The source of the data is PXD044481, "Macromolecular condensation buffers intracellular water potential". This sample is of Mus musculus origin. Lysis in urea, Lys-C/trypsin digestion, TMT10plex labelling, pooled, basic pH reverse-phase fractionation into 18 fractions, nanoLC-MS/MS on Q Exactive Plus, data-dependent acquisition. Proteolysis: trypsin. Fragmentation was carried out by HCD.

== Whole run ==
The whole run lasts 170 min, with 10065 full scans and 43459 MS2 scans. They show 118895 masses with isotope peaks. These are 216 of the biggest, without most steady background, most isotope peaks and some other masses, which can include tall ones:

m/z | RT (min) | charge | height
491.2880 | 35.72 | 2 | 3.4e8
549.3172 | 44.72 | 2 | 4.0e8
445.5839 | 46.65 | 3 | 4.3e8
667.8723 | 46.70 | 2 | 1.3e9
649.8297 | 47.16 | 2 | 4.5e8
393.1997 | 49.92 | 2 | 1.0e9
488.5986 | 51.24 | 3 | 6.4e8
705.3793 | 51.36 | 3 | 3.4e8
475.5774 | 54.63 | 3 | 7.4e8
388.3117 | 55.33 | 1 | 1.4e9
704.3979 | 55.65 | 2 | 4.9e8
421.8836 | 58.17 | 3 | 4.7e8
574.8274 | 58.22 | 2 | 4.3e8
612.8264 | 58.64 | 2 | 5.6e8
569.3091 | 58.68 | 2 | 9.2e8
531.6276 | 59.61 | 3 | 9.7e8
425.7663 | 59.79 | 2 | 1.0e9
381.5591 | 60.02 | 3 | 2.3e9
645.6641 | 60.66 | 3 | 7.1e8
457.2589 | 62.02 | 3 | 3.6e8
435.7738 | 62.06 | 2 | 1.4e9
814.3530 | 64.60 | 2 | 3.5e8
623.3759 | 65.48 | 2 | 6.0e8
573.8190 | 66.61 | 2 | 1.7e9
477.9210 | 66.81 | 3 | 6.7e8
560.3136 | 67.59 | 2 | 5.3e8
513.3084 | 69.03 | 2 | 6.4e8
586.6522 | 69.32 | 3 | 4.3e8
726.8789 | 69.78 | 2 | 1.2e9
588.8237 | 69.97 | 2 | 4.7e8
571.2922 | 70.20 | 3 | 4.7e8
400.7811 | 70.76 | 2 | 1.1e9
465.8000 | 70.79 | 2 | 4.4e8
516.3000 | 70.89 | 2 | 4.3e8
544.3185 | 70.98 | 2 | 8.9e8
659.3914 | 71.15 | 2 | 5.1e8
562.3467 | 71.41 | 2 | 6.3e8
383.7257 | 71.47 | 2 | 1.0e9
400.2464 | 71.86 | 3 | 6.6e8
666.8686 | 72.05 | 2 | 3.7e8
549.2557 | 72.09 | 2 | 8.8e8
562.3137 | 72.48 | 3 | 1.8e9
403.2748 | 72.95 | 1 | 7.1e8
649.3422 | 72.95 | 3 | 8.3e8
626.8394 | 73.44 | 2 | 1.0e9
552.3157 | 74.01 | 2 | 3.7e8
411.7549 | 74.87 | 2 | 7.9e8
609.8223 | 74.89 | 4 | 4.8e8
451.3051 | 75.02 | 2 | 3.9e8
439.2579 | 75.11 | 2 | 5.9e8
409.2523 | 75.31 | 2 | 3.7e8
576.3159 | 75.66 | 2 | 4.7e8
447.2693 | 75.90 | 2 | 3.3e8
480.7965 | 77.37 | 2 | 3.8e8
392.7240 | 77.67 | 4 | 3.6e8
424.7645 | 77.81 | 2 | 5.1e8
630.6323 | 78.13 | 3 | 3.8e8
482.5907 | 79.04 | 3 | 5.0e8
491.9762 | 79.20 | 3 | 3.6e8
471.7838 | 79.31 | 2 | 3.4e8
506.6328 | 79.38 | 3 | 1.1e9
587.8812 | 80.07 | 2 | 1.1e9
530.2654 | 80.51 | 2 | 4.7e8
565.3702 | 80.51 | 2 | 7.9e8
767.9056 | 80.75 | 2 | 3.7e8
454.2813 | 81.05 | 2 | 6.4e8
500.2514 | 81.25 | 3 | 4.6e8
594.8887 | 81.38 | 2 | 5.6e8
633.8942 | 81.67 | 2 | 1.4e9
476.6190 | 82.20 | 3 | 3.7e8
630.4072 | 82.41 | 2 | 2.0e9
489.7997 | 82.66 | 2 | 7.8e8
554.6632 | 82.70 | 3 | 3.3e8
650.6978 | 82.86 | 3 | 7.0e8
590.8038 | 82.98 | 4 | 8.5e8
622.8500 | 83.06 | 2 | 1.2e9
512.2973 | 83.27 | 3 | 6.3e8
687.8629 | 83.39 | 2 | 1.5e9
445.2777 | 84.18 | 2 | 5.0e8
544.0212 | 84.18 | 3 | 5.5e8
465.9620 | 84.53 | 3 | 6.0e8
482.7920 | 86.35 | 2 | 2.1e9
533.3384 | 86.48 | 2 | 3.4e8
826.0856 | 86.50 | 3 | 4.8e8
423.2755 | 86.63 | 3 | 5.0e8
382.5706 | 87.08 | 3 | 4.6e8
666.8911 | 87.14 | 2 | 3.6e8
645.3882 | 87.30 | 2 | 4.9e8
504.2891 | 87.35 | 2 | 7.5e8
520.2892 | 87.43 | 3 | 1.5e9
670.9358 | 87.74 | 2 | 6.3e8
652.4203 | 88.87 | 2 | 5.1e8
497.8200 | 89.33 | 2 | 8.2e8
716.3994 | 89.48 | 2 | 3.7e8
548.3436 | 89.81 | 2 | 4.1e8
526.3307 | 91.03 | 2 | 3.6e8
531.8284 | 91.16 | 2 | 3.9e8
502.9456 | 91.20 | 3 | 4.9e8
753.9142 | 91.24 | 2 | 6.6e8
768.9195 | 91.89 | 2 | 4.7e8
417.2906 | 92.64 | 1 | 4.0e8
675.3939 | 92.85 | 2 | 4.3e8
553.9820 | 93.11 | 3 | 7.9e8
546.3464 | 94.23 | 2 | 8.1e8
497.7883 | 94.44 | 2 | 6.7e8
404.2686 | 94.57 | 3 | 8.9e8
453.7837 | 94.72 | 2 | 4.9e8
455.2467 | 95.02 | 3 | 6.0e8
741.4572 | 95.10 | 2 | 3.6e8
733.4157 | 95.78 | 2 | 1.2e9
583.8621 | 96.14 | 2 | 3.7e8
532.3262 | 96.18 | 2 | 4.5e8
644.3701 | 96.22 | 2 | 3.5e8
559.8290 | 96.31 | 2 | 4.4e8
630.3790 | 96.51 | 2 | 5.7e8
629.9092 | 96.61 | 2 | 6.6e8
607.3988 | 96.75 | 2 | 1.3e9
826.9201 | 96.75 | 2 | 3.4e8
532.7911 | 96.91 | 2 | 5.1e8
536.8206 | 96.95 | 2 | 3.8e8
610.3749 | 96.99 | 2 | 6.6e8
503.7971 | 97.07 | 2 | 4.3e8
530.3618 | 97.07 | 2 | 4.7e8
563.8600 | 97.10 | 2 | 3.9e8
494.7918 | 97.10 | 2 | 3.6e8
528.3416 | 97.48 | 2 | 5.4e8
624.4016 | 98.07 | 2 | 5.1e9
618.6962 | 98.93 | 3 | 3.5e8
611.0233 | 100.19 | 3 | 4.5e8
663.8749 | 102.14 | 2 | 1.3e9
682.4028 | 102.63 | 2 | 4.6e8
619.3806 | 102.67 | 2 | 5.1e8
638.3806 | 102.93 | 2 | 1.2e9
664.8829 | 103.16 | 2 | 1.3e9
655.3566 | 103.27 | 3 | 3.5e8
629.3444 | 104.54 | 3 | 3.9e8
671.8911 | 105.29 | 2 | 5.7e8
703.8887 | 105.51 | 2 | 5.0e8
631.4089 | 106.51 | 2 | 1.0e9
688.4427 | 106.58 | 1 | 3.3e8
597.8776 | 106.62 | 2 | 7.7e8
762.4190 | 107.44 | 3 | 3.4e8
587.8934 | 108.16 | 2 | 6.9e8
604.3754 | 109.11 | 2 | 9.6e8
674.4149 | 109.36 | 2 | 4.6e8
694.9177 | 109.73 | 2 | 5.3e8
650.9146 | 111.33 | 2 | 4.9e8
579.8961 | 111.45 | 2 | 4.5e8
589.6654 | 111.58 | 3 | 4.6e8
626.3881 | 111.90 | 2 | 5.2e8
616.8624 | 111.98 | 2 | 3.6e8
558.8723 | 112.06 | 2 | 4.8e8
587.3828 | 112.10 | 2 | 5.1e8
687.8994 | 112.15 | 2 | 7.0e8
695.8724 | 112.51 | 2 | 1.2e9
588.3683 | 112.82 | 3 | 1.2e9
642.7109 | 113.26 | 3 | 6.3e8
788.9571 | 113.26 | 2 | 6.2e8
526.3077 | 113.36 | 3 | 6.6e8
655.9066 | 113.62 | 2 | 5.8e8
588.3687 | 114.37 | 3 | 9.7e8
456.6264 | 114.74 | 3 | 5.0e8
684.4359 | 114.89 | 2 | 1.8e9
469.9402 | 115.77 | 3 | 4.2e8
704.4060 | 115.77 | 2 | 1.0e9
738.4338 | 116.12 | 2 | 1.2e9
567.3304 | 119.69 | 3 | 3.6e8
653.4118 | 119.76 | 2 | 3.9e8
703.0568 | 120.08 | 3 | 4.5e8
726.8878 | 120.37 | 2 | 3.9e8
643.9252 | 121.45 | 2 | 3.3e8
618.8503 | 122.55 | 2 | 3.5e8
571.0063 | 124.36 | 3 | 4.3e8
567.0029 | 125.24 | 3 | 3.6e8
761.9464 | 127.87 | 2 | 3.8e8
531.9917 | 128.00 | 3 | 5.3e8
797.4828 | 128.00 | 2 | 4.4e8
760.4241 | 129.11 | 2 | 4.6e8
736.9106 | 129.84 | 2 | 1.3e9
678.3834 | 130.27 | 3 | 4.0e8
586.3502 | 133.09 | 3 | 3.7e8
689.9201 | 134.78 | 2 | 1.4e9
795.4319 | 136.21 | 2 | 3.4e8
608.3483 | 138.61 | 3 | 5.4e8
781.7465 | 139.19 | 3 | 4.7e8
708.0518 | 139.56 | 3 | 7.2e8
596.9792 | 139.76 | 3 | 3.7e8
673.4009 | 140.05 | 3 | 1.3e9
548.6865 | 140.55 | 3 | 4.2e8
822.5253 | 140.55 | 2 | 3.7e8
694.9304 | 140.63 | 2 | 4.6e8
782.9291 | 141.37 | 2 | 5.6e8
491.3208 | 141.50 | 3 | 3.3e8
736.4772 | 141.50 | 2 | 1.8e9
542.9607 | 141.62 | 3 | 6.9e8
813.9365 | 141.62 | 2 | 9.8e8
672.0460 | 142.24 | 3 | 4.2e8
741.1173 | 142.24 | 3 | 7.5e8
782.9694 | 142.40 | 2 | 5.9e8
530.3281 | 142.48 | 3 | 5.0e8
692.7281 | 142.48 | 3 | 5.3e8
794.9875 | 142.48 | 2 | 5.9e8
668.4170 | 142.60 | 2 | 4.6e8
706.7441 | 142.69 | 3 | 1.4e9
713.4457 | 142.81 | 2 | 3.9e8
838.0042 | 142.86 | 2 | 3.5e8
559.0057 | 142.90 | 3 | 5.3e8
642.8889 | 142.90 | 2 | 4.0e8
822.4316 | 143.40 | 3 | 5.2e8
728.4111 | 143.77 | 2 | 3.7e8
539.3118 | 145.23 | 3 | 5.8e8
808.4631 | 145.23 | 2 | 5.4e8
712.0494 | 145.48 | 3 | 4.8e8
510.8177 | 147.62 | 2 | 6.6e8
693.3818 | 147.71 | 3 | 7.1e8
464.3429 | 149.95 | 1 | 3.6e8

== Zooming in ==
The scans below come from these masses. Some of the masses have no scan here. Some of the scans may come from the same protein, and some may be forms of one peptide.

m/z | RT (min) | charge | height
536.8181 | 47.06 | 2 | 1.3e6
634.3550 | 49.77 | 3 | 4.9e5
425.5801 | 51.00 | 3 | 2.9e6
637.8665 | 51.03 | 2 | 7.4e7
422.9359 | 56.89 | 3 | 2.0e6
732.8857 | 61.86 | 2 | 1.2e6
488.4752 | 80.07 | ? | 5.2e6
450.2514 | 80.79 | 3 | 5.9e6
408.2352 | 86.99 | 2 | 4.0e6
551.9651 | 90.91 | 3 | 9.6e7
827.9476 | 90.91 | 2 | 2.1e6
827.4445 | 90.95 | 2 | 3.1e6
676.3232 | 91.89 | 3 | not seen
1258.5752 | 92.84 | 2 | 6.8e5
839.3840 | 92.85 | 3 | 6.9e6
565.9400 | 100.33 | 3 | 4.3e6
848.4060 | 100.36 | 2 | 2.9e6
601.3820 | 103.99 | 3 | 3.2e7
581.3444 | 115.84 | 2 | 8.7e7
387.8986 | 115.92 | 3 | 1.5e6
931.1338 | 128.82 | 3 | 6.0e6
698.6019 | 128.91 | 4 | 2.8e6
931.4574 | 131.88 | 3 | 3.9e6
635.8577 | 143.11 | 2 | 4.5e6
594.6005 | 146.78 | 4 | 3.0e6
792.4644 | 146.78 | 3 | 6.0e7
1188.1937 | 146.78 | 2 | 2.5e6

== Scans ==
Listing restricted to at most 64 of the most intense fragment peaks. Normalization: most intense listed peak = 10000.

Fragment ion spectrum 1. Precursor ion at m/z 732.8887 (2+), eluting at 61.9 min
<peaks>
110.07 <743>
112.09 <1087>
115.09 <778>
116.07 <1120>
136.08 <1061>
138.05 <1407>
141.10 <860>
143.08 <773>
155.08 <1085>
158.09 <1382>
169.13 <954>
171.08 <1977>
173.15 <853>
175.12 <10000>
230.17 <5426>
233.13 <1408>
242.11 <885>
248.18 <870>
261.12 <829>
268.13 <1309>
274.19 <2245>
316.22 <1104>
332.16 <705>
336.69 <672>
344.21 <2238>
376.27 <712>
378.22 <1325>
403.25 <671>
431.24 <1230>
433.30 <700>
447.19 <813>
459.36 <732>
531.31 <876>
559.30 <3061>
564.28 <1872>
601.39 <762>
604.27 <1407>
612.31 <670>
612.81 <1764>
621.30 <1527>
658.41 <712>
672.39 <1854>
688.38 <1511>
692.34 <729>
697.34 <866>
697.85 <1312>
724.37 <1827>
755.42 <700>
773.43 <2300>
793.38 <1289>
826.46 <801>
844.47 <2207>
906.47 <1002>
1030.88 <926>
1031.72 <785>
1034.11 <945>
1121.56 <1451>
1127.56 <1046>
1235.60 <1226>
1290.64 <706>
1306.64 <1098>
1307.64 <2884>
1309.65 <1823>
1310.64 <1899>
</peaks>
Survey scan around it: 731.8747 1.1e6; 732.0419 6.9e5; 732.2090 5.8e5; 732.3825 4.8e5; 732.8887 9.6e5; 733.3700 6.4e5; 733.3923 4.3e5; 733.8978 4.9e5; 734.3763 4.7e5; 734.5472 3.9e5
Fragment assignments:
immonium R-NH3 112.09
immonium Y 136.08
y1-NH3 158.09
y1 175.12
tag ion 230.17
int(PY-CO) 233.13
int(PY) 261.12
a1 316.22
int(APY) 332.16
b1 344.21
a2 403.25
b2 431.24
int(PYAD) 447.19
a3 531.31
b3 559.30
y5-NH3 604.27
y5 621.30
b4 672.39
y6 692.34
parent-NH3^2 724.37
b5-H2O 755.42
b5 773.43
y7 793.38
b6-H2O 826.46
b6 844.47
y8 906.47
y10 1121.56
b10 1290.64
Possible identities: {"[TMT6plex]-NSQITAPYADR": "secure"}
Source protein: Junctional adhesion molecule A (F11r, O88792)

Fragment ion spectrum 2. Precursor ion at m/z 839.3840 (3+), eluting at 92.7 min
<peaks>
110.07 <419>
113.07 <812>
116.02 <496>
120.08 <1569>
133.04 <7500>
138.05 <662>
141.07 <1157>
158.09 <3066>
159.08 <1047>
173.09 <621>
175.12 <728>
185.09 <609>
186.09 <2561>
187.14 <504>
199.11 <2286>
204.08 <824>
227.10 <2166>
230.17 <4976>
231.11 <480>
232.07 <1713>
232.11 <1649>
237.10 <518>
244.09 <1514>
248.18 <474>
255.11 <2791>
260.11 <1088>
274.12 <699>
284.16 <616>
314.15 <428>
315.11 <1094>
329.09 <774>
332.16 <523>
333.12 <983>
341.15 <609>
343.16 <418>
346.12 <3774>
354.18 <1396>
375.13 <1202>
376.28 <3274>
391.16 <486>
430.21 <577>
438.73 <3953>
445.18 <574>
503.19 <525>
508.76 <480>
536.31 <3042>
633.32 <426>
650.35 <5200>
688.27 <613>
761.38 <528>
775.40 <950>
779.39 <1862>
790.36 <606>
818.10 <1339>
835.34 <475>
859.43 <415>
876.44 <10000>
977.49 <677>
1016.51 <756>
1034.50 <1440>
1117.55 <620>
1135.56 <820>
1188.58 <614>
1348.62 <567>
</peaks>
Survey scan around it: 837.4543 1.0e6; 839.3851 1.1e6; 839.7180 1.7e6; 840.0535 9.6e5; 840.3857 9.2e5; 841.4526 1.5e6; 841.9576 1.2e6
Fragment assignments:
immonium F 120.08
immonium C(cam) 133.04
int(TG-H2O) 141.07
a2 158.09
int(TG) 159.08
int(AT) 173.09
b2 186.09
int(TP) 199.11
int(AC[Carbamidomethyl]-CO) 204.08
int(PE) 227.10
tag ion 230.17
int(AC[Carbamidomethyl]) 232.07
int(C[Carbamidomethyl]V-CO) 232.11
int(DQ) 244.09
int(C[Carbamidomethyl]V) 260.11
int(LC[Carbamidomethyl]) 274.12
int(C[Carbamidomethyl]AT-H2O) 315.11
b3-NH3 329.09
int(C[Carbamidomethyl]AT) 333.12
int(PEN) 341.15
int(VDQ) 343.16
b3 346.12
int(C[Carbamidomethyl]VD) 375.13
y1 376.28
int(DQF) 391.16
y5-NH3^2 430.21
y5^2 438.73
b4 445.18
int(C[Carbamidomethyl]VDQ) 503.19
y7-H2O^2 508.76
y2 536.31
y3-NH3 633.32
y3 650.35
b6 688.27
y4-H2O 761.38
y4 779.39
b7 835.34
y5 876.44
y6 977.49
y7-H2O 1016.51
y7 1034.50
y8-H2O 1117.55
y8 1135.56
y9-H2O 1188.58
y10-H2O 1348.62
Possible identities: {"NAC[Carbamidomethyl]VDQFTTLC[Carbamidomethyl]ATGTPENC[Carbamidomethyl]K[TMT6plex]": "secure"}
Source protein: Xanthine dehydrogenase/oxidase (Xdh, Q00519)

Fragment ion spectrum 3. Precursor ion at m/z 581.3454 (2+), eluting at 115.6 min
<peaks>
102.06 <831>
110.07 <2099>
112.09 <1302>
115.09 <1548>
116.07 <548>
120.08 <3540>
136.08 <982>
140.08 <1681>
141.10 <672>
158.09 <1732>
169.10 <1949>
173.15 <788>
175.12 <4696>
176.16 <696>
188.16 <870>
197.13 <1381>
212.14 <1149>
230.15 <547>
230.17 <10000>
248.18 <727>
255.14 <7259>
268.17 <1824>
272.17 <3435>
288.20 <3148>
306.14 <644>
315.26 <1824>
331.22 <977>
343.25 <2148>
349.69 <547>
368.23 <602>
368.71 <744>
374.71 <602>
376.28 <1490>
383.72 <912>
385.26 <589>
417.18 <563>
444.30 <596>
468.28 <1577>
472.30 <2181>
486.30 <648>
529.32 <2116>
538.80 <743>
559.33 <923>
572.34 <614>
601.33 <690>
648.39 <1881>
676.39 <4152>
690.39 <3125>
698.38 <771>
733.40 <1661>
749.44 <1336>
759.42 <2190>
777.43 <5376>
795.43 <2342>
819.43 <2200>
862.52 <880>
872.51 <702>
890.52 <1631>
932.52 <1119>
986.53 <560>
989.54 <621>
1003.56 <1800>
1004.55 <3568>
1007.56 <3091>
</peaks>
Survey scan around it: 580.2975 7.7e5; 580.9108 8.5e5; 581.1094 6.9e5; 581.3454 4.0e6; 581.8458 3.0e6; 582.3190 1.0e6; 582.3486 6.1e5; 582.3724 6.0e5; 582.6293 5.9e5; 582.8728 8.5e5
Fragment assignments:
immonium E 102.06
immonium R-NH3 112.09
immonium F 120.08
y1-NH3 158.09
y1 175.12
tag ion 230.17
y2-NH3 255.14
y2 272.17
int(GFT) 306.14
a1 315.26
b1 343.25
y3-NH3 368.23
y3 385.26
a2 444.30
b2 472.30
y4 486.30
b3 529.32
parent-H2O^2 572.34
a4 648.39
b4 676.39
y6 690.39
a5 749.44
b5-H2O 759.42
b5 777.43
y7 819.43
a6 862.52
b6-H2O 872.51
b6 890.52
Possible identities: {"[TMT6plex]-LEGFTLPR": "secure"}
Source protein: Xanthine dehydrogenase/oxidase (Xdh, Q00519)

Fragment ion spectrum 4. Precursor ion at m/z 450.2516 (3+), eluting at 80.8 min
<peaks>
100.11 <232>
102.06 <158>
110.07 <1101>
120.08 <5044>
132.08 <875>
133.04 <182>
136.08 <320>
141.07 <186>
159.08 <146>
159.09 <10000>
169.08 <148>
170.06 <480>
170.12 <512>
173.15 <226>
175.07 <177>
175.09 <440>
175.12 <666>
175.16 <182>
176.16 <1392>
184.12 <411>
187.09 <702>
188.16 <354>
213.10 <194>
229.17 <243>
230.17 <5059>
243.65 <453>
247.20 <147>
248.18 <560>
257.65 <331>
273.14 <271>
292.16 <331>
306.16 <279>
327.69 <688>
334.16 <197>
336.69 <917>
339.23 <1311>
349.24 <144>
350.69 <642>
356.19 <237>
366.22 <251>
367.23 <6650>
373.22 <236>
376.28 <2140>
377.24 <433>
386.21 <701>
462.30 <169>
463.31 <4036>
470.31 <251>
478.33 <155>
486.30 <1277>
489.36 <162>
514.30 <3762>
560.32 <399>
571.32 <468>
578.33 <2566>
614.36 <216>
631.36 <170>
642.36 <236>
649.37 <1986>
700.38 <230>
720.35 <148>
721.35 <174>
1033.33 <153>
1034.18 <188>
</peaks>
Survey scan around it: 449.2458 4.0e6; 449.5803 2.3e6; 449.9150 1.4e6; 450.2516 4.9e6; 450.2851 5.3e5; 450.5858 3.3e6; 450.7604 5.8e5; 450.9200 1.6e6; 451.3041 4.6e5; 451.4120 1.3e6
Fragment assignments:
immonium H 110.07
immonium F 120.08
immonium W 159.09
b1^2 184.12
tag ion 230.17
b2^2 257.65
int(FW-CO) 306.16
int(FW) 334.16
a1 339.23
b3^2 350.69
b1 367.23
y1 376.28
b4^2 386.21
y2 463.31
a2 486.30
b2 514.30
y3-H2O 560.32
y3 578.33
y4-H2O 631.36
y4 649.37
b3 700.38
Possible identities: {"[TMT6plex]-HFWADSK[TMT6plex]": "secure"}
Source protein: Cytochrome b5 type B (Cyb5b, Q9CQX2)

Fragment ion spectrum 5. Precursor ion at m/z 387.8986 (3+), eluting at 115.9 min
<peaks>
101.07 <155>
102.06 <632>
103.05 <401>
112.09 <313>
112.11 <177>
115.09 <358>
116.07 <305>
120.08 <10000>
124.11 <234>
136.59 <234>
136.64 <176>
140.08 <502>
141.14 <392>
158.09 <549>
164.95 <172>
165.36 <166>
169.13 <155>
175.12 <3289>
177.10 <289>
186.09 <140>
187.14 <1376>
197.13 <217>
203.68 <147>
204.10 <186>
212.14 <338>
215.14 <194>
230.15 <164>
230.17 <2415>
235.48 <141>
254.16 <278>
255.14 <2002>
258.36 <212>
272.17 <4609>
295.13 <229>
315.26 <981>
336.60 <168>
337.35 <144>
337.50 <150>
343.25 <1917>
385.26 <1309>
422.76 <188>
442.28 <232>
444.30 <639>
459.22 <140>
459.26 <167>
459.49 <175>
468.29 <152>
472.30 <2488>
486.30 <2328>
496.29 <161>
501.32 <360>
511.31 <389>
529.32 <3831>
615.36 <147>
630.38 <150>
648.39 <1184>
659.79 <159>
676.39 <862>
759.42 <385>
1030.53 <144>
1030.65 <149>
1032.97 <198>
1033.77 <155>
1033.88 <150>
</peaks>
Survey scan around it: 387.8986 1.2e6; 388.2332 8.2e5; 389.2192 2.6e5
The same neutral mass as scan 3, at another charge and at about the same time. The peaks in common include that scan's b1, b2, b3, b4, y1, y2, y3 and y4.
Fragment assignments:
immonium E 102.06
immonium R-NH3 112.09
immonium F 120.08
y2^2 136.59
y1-NH3 158.09
y1 175.12
int(TL-CO) 187.14
int(TL-H2O) 197.13
int(TL) 215.14
tag ion 230.17
y2-H2O 254.16
y2-NH3 255.14
y2 272.17
a1 315.26
b1 343.25
y3 385.26
a2 444.30
int(FTLP) 459.26
y4-H2O 468.29
b2 472.30
y4 486.30
a3 501.32
b3-H2O 511.31
b3 529.32
y5-H2O 615.36
a4 648.39
b4 676.39
b5-H2O 759.42
Possible identities: {"[TMT6plex]-LEGFTLPR": "secure"}
Source protein: Xanthine dehydrogenase/oxidase (Xdh, Q00519)

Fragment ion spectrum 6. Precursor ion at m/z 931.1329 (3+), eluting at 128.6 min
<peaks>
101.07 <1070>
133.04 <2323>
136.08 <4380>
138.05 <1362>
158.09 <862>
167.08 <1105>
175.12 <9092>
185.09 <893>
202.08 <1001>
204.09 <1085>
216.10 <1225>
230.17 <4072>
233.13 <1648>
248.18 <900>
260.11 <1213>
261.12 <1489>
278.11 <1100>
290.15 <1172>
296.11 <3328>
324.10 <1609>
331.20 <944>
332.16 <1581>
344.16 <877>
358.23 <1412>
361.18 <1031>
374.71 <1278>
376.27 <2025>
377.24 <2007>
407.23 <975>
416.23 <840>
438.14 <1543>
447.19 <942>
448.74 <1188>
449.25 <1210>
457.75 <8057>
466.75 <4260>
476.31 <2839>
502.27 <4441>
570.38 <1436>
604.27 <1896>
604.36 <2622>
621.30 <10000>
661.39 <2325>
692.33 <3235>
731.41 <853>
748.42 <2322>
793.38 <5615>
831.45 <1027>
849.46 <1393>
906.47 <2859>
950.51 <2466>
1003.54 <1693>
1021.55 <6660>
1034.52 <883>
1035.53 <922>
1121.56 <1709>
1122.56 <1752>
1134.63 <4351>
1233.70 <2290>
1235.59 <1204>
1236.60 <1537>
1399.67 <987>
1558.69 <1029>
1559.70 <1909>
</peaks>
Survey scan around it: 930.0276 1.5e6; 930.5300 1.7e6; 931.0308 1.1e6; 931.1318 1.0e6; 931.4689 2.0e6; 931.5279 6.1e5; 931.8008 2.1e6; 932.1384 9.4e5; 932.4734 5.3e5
Against scan 1, the neutral mass is about 1326.61 Da heavier. Recurring here: scan 1's y1, y5, y6, y7, y8 and y10.
Fragment assignments:
immonium Q 101.07
immonium C(cam) 133.04
immonium Y 136.08
y1-NH3 158.09
y1 175.12
int(NS) 202.08
int(SQ) 216.10
tag ion 230.17
int(PY-CO) 233.13
int(VC[Carbamidomethyl]) 260.11
int(PY) 261.12
int(YN) 278.11
y2 290.15
int(C[Carbamidomethyl]Y-CO) 296.11
int(C[Carbamidomethyl]Y) 324.10
int(APY) 332.16
y3-NH3 344.16
y3 361.18
b1 377.24
int(C[Carbamidomethyl]YN) 438.14
int(PYAD) 447.19
b2 476.31
y5-NH3 604.27
b3 604.36
y5 621.30
b4 661.39
y6 692.33
b5 748.42
y7 793.38
b6-H2O 831.45
b6 849.46
y8 906.47
b7 950.51
b8-H2O 1003.54
b8 1021.55
y9 1034.52
y9 13C 1035.53
y10 1121.56
y10 13C 1122.56
b9 1134.63
b10 1233.70
y11 1235.59
y11 13C 1236.60
y13 1558.69
y13 13C 1559.70
Possible identities: {"[TMT6plex]-FVQGSTTALVC[Carbamidomethyl]YNSQITAPYADR": "secure"}
Source protein: Junctional adhesion molecule A (F11r, O88792)

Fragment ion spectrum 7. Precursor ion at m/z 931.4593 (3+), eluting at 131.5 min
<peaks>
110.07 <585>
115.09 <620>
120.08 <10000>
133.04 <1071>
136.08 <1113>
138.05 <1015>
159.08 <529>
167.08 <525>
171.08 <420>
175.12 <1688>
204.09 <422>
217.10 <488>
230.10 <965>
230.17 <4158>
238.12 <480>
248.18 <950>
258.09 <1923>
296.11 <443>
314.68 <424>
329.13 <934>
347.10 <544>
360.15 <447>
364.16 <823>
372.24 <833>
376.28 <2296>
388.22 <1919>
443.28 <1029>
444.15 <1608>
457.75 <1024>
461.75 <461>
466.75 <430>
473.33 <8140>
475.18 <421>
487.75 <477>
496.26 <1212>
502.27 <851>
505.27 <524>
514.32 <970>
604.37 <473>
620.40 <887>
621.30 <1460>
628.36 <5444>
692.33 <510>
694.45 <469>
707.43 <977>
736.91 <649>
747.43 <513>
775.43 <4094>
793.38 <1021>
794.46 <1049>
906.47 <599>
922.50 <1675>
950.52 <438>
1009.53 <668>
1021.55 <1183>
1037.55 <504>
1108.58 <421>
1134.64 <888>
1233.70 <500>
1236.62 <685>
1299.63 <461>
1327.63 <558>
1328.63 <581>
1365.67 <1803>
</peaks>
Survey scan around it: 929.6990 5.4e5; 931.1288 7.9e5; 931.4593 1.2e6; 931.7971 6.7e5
Relative to scan 6, this peptide measures about 0.98 Da heavier. The peaks in common include that scan's b8, b9, b10, y1, y5, y6, y7 and y8.
Fragment assignments:
immonium F 120.08
immonium C(cam) 133.04
immonium Y 136.08
y1 175.12
tag ion 230.17
b3 604.37
y5 621.30
y6 692.33
y7 793.38
y8 906.47
b7 950.52
b8 1021.55
b9 1134.64
b10 1233.70
Possible identities: {"[TMT6plex]-FVQGSTTALVC[Carbamidomethyl]YN[Deamidated]SQITAPYADR": "uncertain", "[TMT6plex]-FVQGSTTALVC[Carbamidomethyl]YNSQ[Deamidated]ITAPYADR": "outside chance", "[TMT6plex]-FVQGSTTALVC[Carbamidomethyl]YNSQITAPYADR via the M+1 peak": "outside chance"}
Source protein: Junctional adhesion molecule A (F11r, O88792)

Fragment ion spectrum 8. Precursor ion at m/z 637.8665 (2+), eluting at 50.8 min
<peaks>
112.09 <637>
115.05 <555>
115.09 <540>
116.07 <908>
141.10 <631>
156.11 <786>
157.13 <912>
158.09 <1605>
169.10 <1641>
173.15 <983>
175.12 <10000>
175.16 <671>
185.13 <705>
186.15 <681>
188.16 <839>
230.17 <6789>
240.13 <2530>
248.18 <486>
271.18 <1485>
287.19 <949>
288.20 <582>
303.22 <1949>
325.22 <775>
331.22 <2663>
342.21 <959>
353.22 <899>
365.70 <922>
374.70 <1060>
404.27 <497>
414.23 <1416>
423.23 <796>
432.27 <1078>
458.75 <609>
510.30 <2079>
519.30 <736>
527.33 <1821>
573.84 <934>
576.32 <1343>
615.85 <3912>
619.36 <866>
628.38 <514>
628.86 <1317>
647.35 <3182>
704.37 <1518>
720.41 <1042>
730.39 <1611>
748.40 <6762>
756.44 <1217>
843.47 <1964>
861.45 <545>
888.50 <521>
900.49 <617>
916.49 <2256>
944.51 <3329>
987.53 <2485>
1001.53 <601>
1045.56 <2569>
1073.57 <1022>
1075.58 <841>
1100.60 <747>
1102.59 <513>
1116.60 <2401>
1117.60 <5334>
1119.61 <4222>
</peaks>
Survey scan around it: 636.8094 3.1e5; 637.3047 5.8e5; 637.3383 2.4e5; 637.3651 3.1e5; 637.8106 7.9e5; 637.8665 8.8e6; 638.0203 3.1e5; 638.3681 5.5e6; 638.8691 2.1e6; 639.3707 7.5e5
Fragment assignments:
immonium R-NH3 112.09
int(PA-CO) 141.10
int(AI-CO) 157.13
y1-NH3 158.09
int(PA) 169.10
y1 175.12
int(AI) 185.13
tag ion 230.17
int(PAA) 240.13
y2-NH3 271.18
y2 288.20
a1 303.22
b1 331.22
y3-NH3 342.21
int(PAAI) 353.22
a2 404.27
b2 432.27
y5-NH3 510.30
b3 519.30
y5 527.33
b4 576.32
a5 619.36
y6 628.38
parent-H2O^2 628.86
b5 647.35
a6 720.41
b6-H2O 730.39
b6 748.40
y8 756.44
y9 843.47
a8 888.50
b8 916.49
y10 944.51
b9 987.53
Possible identities: {"[TMT6plex]-TTSGATPAAIR": "secure"}
Source protein: Macrophage-capping protein (Capg, Q99LB4)

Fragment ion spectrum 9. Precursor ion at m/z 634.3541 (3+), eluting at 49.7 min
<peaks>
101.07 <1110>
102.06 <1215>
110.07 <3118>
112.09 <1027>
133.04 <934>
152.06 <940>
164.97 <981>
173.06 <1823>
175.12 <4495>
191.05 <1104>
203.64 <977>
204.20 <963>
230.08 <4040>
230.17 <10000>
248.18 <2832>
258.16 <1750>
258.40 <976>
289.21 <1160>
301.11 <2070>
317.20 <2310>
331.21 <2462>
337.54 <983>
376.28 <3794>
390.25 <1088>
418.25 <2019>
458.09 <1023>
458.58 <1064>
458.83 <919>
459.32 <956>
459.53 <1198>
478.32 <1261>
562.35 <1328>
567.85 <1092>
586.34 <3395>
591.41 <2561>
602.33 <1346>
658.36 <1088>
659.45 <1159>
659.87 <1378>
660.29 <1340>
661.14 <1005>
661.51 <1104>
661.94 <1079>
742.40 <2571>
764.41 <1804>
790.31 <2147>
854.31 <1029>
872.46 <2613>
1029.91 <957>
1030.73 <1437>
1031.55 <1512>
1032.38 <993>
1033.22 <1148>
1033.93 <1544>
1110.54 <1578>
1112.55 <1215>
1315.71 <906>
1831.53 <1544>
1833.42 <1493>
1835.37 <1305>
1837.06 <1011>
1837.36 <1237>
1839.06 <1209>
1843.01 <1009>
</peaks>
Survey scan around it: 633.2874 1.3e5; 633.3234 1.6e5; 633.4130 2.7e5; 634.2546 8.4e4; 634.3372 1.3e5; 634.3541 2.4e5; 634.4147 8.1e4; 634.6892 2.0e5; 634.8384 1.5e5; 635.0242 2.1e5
Fragment assignments:
immonium Q 101.07
immonium E 102.06
immonium R-NH3 112.09
tag ion 230.17
a1 289.21
b1 317.20
y3^2 331.21
y1 376.28
a2 390.25
b2 418.25
b4 586.34
y9^2 658.36
y11^2 742.40
y9 1315.71
Possible identities: {"[TMT6plex]-STPAPVNQTDREK[TMT6plex]": "probable"}
Source protein: Neuron navigator 1 (Nav1, Q8CH77)

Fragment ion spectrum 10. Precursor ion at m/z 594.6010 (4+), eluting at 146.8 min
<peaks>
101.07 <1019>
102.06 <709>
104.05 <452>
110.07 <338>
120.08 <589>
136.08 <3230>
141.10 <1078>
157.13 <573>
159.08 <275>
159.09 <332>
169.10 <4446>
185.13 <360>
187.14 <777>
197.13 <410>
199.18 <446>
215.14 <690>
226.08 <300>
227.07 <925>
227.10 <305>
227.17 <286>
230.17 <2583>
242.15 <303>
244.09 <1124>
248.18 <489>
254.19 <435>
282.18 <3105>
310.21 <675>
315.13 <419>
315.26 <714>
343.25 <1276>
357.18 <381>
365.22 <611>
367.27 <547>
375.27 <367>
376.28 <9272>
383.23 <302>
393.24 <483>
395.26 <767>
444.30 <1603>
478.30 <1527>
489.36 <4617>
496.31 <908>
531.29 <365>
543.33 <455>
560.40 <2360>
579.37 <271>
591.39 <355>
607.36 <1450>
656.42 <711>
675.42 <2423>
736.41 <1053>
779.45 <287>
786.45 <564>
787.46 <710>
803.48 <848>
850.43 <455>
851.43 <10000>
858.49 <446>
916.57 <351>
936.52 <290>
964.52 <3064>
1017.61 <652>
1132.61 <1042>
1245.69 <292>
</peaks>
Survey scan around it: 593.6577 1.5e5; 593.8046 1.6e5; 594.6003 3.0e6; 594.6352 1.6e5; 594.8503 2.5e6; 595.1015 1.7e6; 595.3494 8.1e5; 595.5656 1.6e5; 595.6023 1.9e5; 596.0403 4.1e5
Fragment assignments:
immonium Q 101.07
immonium E 102.06
immonium Y 136.08
int(PA-CO) 141.10
int(AI-CO) 157.13
int(PA) 169.10
int(AI) 185.13
int(IT-CO) 187.14
int(IT-H2O) 197.13
int(II-CO) 199.18
int(IT) 215.14
int(II) 227.17
tag ion 230.17
int(IQ) 242.15
int(QD) 244.09
int(LPA) 282.18
int(QDA) 315.13
a1 315.26
b1 343.25
int(IQD) 357.18
y1 376.28
y5-H2O^2 393.24
int(LPAI) 395.26
b2 444.30
y2 489.36
int(PAIIT) 496.31
y3 560.40
a3 579.37
b3 607.36
y4 675.42
b4 736.41
y5-NH3 786.45
y5 803.48
b5 851.43
y6 916.57
a6 936.52
b6 964.52
y7 1017.61
b8 1132.61
b9 1245.69
Possible identities: {"[TMT6plex]-ITYEDLPAIITIQDAIK[TMT6plex]": "secure"}
Source protein: Xanthine dehydrogenase/oxidase (Xdh, Q00519)

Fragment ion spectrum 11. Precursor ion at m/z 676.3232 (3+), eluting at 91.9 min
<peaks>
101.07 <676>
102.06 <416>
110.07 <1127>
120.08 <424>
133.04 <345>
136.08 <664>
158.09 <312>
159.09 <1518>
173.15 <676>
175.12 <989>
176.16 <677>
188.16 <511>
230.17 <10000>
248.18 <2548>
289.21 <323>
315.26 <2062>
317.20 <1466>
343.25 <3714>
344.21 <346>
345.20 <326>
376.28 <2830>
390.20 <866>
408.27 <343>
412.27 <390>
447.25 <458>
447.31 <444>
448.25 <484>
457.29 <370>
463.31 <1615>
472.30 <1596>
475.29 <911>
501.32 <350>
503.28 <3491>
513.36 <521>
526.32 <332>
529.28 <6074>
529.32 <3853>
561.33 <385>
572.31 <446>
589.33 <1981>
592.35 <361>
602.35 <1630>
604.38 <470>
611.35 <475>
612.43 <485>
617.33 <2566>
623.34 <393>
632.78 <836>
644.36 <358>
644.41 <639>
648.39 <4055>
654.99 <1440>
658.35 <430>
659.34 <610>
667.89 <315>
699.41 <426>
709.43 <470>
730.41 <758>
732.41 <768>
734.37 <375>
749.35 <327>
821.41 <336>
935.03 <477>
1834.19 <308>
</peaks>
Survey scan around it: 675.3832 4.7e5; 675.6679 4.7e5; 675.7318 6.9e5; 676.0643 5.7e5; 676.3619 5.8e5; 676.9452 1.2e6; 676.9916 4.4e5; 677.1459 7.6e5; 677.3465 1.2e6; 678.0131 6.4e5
Fragment assignments:
immonium E 102.06
immonium C(cam) 133.04
y1-NH3 158.09
y1 175.12
tag ion 230.17
b1 390.20
b8^2 632.78
parent-CH4SO^3 654.99
y7-CH4SO 699.41
b4 749.35
Possible identities: {"[TMT6plex]-C[Carbamidomethyl]MLDRDEDM[Oxidation]LITGGR": "probable"}
Source protein: Xanthine dehydrogenase/oxidase (Xdh, Q00519)

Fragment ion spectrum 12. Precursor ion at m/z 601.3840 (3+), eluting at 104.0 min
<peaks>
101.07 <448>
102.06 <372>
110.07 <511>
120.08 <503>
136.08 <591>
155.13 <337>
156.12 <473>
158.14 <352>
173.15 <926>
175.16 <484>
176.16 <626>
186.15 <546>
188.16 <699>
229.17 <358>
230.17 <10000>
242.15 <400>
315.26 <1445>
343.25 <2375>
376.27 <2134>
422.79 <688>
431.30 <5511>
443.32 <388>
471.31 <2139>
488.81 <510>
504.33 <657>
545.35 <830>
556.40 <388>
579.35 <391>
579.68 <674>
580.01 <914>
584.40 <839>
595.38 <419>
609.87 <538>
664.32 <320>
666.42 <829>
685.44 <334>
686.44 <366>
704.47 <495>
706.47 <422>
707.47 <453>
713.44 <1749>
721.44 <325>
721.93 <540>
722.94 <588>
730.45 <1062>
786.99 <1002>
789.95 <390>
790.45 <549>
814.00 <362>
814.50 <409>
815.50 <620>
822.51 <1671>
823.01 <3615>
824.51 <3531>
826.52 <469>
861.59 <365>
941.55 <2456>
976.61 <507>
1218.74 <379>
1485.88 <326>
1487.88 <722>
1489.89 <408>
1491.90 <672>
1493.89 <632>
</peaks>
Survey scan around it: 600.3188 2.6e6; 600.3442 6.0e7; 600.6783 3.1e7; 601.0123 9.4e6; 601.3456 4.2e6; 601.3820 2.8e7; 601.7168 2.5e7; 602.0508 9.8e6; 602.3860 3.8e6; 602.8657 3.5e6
Fragment assignments:
immonium Q 101.07
immonium E 102.06
tag ion 230.17
int(QL) 242.15
a1 315.26
b1 343.25
y1 376.27
y3-NH3^2 422.79
y3^2 431.30
a2 443.32
b2 471.31
y4^2 488.81
y5^2 545.35
a3 556.40
b3 584.40
parent-H2O^3 595.38
y6^2 609.87
y7^2 666.42
a4 685.44
b4 713.44
y8-H2O^2 721.44
y8-NH3^2 721.93
y8^2 730.45
b5 826.52
y3 861.59
b6 941.55
y4 976.61
y6 1218.74
Possible identities: {"[TMT6plex]-LQLEIDQK[TMT6plex]K[TMT6plex]": "secure"}
Source protein: Nuclear migration protein nudC (Nudc, O35685)

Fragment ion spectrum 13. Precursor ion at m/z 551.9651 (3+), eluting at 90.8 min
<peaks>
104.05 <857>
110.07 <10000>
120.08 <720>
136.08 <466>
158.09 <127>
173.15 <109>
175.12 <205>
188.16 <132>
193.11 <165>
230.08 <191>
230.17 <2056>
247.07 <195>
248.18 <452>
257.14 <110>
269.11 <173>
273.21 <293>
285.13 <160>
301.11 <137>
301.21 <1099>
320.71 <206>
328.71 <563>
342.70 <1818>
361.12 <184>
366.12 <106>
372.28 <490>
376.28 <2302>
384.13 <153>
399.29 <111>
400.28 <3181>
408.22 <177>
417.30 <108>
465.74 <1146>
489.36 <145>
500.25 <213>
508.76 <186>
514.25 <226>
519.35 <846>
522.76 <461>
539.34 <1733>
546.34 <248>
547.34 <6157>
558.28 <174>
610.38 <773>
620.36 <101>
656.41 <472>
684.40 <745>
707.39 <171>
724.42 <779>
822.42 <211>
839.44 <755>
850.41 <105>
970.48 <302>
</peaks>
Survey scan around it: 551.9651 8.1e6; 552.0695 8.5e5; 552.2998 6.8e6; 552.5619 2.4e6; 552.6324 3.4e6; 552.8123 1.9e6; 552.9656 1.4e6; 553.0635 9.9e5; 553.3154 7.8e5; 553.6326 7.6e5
Fragment assignments:
immonium M 104.05
immonium H 110.07
immonium F 120.08
immonium Y 136.08
int(DN) 230.08
tag ion 230.17
int(MD) 247.07
int(FH-CO) 257.14
int(HM) 269.11
a1 273.21
int(FH) 285.13
int(DNA) 301.11
b1 301.21
b4^2 342.70
int(MDN) 361.12
a2 372.28
y1 376.28
int(HMD) 384.13
b2 400.28
b5^2 408.22
b6^2 465.74
b7-NH3^2 514.25
a3 519.35
b7^2 522.76
y2 539.34
b3 547.34
b8^2 558.28
y3 610.38
a4 656.41
b4 684.40
y4-NH3 707.39
y4 724.42
y5-NH3 822.42
y5 839.44
y6 970.48
Possible identities: {"[TMT6plex]-AVFHMDNAYK[TMT6plex]": "secure"}
Source protein: Xanthine dehydrogenase/oxidase (Xdh, Q00519)

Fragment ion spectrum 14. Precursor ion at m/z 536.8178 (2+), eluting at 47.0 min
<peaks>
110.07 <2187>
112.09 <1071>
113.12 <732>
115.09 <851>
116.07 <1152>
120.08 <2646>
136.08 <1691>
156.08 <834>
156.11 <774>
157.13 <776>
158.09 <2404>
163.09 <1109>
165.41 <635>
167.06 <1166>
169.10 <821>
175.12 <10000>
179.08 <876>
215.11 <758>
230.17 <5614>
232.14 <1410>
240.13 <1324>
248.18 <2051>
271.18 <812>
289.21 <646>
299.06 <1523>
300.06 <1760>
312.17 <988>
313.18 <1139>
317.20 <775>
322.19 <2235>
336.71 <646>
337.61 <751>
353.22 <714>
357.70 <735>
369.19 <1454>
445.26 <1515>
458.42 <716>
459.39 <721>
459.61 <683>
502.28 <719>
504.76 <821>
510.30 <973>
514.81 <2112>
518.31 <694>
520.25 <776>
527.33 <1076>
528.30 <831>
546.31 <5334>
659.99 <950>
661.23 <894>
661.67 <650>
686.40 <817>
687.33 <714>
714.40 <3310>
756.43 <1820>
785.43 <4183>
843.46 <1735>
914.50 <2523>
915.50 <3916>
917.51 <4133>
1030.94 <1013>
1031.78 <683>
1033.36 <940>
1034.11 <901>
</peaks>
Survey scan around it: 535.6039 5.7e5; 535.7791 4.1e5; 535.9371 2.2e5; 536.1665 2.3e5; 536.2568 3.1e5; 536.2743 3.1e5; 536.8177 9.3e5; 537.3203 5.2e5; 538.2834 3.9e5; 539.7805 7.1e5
Relative to scan 8, the neutral mass is about 202.10 Da lighter. The peaks in common include that scan's y1, y5 and y8. Shifted by that mass: that scan's b3 to 317.20 (b1 here), b5 to 445.26 (b3 here), b6 to 546.31 (b4 here), b8 to 714.40 (b6 here), b9 to 785.43 (b7 here).
Fragment assignments:
immonium R-NH3 112.09
y1-NH3 158.09
y1 175.12
tag ion 230.17
int(PAA) 240.13
y2-NH3 271.18
a1 289.21
b1 317.20
int(PAAI) 353.22
b3 445.26
y5-NH3 510.30
a4 518.31
y5 527.33
b4 546.31
a6 686.40
b6 714.40
y8 756.43
b7 785.43
Possible identities: {"[TMT6plex]-SGATPAAIR": "secure"}
Source protein: Macrophage-capping protein (Capg, Q99LB4)

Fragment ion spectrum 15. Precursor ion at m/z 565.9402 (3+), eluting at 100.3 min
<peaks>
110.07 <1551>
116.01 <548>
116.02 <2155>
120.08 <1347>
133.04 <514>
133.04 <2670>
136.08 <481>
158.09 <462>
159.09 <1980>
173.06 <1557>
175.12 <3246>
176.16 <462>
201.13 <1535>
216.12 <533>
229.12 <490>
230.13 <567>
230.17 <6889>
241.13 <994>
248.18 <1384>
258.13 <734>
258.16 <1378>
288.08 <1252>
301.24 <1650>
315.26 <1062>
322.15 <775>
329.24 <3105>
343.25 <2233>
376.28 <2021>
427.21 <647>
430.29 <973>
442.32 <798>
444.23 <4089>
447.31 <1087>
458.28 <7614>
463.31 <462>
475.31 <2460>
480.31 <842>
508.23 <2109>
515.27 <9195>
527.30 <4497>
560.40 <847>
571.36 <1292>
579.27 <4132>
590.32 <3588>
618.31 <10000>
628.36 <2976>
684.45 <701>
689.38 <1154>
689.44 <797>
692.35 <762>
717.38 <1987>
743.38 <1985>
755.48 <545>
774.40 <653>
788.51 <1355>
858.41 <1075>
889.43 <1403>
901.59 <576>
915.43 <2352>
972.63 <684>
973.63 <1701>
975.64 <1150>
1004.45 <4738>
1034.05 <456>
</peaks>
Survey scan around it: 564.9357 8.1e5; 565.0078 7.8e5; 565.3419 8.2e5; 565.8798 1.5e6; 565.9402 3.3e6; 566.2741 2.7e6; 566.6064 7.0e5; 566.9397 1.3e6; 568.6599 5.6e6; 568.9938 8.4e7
Fragment assignments:
immonium C(cam) 133.04
y1-NH3 158.09
immonium W 159.09
y1 175.12
tag ion 230.17
y2-CH4SO 258.16
int(GDD) 288.08
a1 301.24
y2 322.15
b1 329.24
a2 430.29
y3-CH4SO 444.23
b2 458.28
y3 508.23
y4-CH4SO 515.27
y4 579.27
a3 590.32
b3 618.31
y5-CH4SO 628.36
a4 689.38
y5 692.35
b4 717.38
y6-CH4SO 743.38
b5 774.40
y7-CH4SO 858.41
b6 889.43
y8-CH4SO 915.43
b7 1004.45
Possible identities: {"[TMT6plex]-VEC[Carbamidomethyl]VGDDIAWM[Oxidation]R": "secure"}
Source protein: Phosphoenolpyruvate carboxykinase [GTP], mitochondrial (Pck2, Q8BH04)

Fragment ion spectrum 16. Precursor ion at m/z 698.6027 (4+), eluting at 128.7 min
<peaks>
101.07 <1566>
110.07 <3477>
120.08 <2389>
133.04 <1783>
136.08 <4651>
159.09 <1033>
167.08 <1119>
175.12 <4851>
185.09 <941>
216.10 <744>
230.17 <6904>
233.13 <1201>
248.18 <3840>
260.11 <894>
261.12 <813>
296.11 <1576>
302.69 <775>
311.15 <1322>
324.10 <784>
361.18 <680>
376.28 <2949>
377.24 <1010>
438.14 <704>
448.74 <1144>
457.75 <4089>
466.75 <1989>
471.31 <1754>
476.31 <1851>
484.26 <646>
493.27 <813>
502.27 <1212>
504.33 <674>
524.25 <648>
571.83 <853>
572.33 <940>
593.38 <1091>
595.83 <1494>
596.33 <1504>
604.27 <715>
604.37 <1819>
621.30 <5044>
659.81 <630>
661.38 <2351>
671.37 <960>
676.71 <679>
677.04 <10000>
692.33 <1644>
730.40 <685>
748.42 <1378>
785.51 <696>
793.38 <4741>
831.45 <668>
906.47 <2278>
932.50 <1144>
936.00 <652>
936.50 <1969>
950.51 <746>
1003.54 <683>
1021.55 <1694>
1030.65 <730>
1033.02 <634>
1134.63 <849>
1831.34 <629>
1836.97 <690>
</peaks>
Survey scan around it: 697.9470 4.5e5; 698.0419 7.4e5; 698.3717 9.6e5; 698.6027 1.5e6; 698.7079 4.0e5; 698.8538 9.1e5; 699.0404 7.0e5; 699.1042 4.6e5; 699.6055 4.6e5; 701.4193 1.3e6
Same neutral mass as scan 6, in a different charge state and at about the same time. Shared peaks include that scan's b8, b9, y1, y3, y5, y6, y7 and y8.
Fragment assignments:
immonium Q 101.07
immonium F 120.08
immonium C(cam) 133.04
immonium Y 136.08
y1 175.12
tag ion 230.17
y5^2 311.15
y3 361.18
b1 377.24
int(C[Carbamidomethyl]YN) 438.14
b2 476.31
y4 524.25
y5-NH3 604.27
b3 604.37
y5 621.30
b4 661.38
y6 692.33
b5-H2O 730.40
b5 748.42
y7 793.38
b6-H2O 831.45
y8 906.47
b7-H2O 932.50
b7 950.51
b8-H2O 1003.54
b8 1021.55
b9 1134.63
Possible identities: {"[TMT6plex]-FVQGSTTALVC[Carbamidomethyl]YNSQITAPYADR": "secure"}
Source protein: Junctional adhesion molecule A (F11r, O88792)

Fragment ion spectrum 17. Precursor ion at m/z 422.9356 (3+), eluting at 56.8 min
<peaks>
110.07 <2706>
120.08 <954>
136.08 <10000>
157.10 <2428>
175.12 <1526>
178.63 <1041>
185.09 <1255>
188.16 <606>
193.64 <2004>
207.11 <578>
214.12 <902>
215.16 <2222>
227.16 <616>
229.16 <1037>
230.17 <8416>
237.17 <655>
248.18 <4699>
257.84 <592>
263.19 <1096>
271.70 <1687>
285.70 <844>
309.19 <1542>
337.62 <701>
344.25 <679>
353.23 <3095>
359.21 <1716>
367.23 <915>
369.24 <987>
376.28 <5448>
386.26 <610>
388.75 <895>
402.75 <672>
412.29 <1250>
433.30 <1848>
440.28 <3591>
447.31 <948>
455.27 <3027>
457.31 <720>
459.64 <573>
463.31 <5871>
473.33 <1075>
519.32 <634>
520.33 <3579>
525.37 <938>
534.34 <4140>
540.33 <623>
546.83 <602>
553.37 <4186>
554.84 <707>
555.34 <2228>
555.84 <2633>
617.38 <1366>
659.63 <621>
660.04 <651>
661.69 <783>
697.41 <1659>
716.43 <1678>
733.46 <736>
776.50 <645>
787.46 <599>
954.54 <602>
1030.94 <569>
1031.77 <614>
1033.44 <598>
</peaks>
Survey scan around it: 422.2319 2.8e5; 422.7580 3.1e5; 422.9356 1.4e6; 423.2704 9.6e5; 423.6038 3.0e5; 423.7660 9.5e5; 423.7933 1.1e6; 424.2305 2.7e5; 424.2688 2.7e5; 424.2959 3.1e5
Fragment assignments:
immonium Y 136.08
b1^2 193.64
b2^2 229.16
tag ion 230.17
b3^2 285.70
b4^2 367.23
y1 376.28
b5^2 402.75
b2-NH3 440.28
b2 457.31
y2 463.31
y3 534.34
b3-NH3 553.37
y4 697.41
b4-NH3 716.43
b4 733.46
b5-NH3 787.46
Possible identities: {"[TMT6plex]-RAIYASK[TMT6plex]": "secure"}
Source protein: Xanthine dehydrogenase/oxidase (Xdh, Q00519)

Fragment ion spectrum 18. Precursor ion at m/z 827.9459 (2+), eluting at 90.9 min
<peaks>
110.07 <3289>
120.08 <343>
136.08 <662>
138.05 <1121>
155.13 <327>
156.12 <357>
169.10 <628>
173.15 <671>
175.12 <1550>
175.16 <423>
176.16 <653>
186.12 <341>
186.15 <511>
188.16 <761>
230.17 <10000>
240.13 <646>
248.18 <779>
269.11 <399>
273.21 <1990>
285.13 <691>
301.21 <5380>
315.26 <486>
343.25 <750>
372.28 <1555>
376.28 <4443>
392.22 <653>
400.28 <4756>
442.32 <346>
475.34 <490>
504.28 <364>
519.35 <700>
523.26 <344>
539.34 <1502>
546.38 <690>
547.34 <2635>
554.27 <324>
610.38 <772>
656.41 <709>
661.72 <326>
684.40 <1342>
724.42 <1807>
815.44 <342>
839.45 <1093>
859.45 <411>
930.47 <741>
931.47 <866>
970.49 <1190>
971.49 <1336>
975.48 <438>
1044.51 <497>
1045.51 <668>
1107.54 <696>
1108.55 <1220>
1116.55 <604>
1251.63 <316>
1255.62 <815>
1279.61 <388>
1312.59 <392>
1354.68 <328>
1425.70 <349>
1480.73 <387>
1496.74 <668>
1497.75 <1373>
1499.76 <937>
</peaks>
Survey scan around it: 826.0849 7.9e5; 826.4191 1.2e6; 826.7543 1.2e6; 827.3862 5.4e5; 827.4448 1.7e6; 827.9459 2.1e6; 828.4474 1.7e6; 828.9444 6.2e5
Fragment assignments:
immonium H 110.07
immonium F 120.08
immonium Y 136.08
tag ion 230.17
int(HM) 269.11
a1 273.21
int(FH) 285.13
b1 301.21
a2 372.28
y1 376.28
b2 400.28
a3 519.35
y2 539.34
b3 547.34
y7^2 554.27
y3 610.38
a4 656.41
b4 684.40
y4 724.42
b5 815.44
y5 839.45
b6 930.47
b6 13C 931.47
y6 970.49
y6 13C 971.49
b7 1044.51
b7 13C 1045.51
y7 1107.54
y7 13C 1108.55
Possible identities: {"[TMT6plex]-AVFHMDNAYK[TMT6plex] via the M+1 peak": "secure"}
Source protein: Xanthine dehydrogenase/oxidase (Xdh, Q00519)

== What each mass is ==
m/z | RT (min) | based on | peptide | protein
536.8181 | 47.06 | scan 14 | [TMT6plex]-SGATPAAIR | Capg
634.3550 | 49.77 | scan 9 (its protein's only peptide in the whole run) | [TMT6plex]-STPAPVNQTDREK[TMT6plex] | Nav1 (rests on one peptide)
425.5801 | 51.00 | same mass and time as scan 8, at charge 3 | [TMT6plex]-TTSGATPAAIR | Capg
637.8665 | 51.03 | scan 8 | [TMT6plex]-TTSGATPAAIR | Capg
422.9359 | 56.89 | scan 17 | [TMT6plex]-RAIYASK[TMT6plex] | Xdh
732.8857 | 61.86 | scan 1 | [TMT6plex]-NSQITAPYADR | F11r
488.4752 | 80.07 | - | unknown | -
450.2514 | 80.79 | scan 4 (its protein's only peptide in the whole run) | [TMT6plex]-HFWADSK[TMT6plex] | Cyb5b (rests on one peptide)
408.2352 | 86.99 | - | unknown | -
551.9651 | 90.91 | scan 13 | [TMT6plex]-AVFHMDNAYK[TMT6plex] | Xdh
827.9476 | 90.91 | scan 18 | [TMT6plex]-AVFHMDNAYK[TMT6plex] via the M+1 peak | Xdh
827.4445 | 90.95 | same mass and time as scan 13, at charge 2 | [TMT6plex]-AVFHMDNAYK[TMT6plex] | Xdh
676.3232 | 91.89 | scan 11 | [TMT6plex]-C[Carbamidomethyl]MLDRDEDM[Oxidation]LITGGR | Xdh
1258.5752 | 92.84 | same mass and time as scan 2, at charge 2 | NAC[Carbamidomethyl]VDQFTTLC[Carbamidomethyl]ATGTPENC[Carbamidomethyl]K[TMT6plex] | Xdh
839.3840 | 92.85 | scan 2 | NAC[Carbamidomethyl]VDQFTTLC[Carbamidomethyl]ATGTPENC[Carbamidomethyl]K[TMT6plex] | Xdh
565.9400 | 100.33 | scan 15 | [TMT6plex]-VEC[Carbamidomethyl]VGDDIAWM[Oxidation]R | Pck2
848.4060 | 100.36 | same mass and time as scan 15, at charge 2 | [TMT6plex]-VEC[Carbamidomethyl]VGDDIAWM[Oxidation]R | Pck2
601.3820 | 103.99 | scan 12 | [TMT6plex]-LQLEIDQK[TMT6plex]K[TMT6plex] | Nudc
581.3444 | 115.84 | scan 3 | [TMT6plex]-LEGFTLPR | Xdh
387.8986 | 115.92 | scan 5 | [TMT6plex]-LEGFTLPR | Xdh
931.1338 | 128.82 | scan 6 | [TMT6plex]-FVQGSTTALVC[Carbamidomethyl]YNSQITAPYADR | F11r
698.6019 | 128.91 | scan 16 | [TMT6plex]-FVQGSTTALVC[Carbamidomethyl]YNSQITAPYADR | F11r
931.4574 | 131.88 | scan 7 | [TMT6plex]-FVQGSTTALVC[Carbamidomethyl]YN[Deamidated]SQITAPYADR (uncertain) | F11r
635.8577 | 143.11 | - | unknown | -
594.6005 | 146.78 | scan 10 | [TMT6plex]-ITYEDLPAIITIQDAIK[TMT6plex] | Xdh
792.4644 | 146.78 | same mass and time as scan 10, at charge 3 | [TMT6plex]-ITYEDLPAIITIQDAIK[TMT6plex] | Xdh
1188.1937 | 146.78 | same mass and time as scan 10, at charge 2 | [TMT6plex]-ITYEDLPAIITIQDAIK[TMT6plex] | Xdh

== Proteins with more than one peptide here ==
- Scans 1, 6, 7 and 16: 2 peptides of Junctional adhesion molecule A (F11r, O88792). These scans cover residues 63-85 of its 300 residues.
- Scans 2, 3, 5, 10, 11, 13, 17 and 18: 6 peptides of Xanthine dehydrogenase/oxidase (Xdh, Q00519). These scans cover residues 690-706, 828-842, 884-893, 962-969, 1254-1260 and 1310-1329 of its 1335 residues.
- Scans 8 and 14: 2 peptides of Macrophage-capping protein (Capg, Q99LB4). These scans cover residues 128-138 of its 349 residues.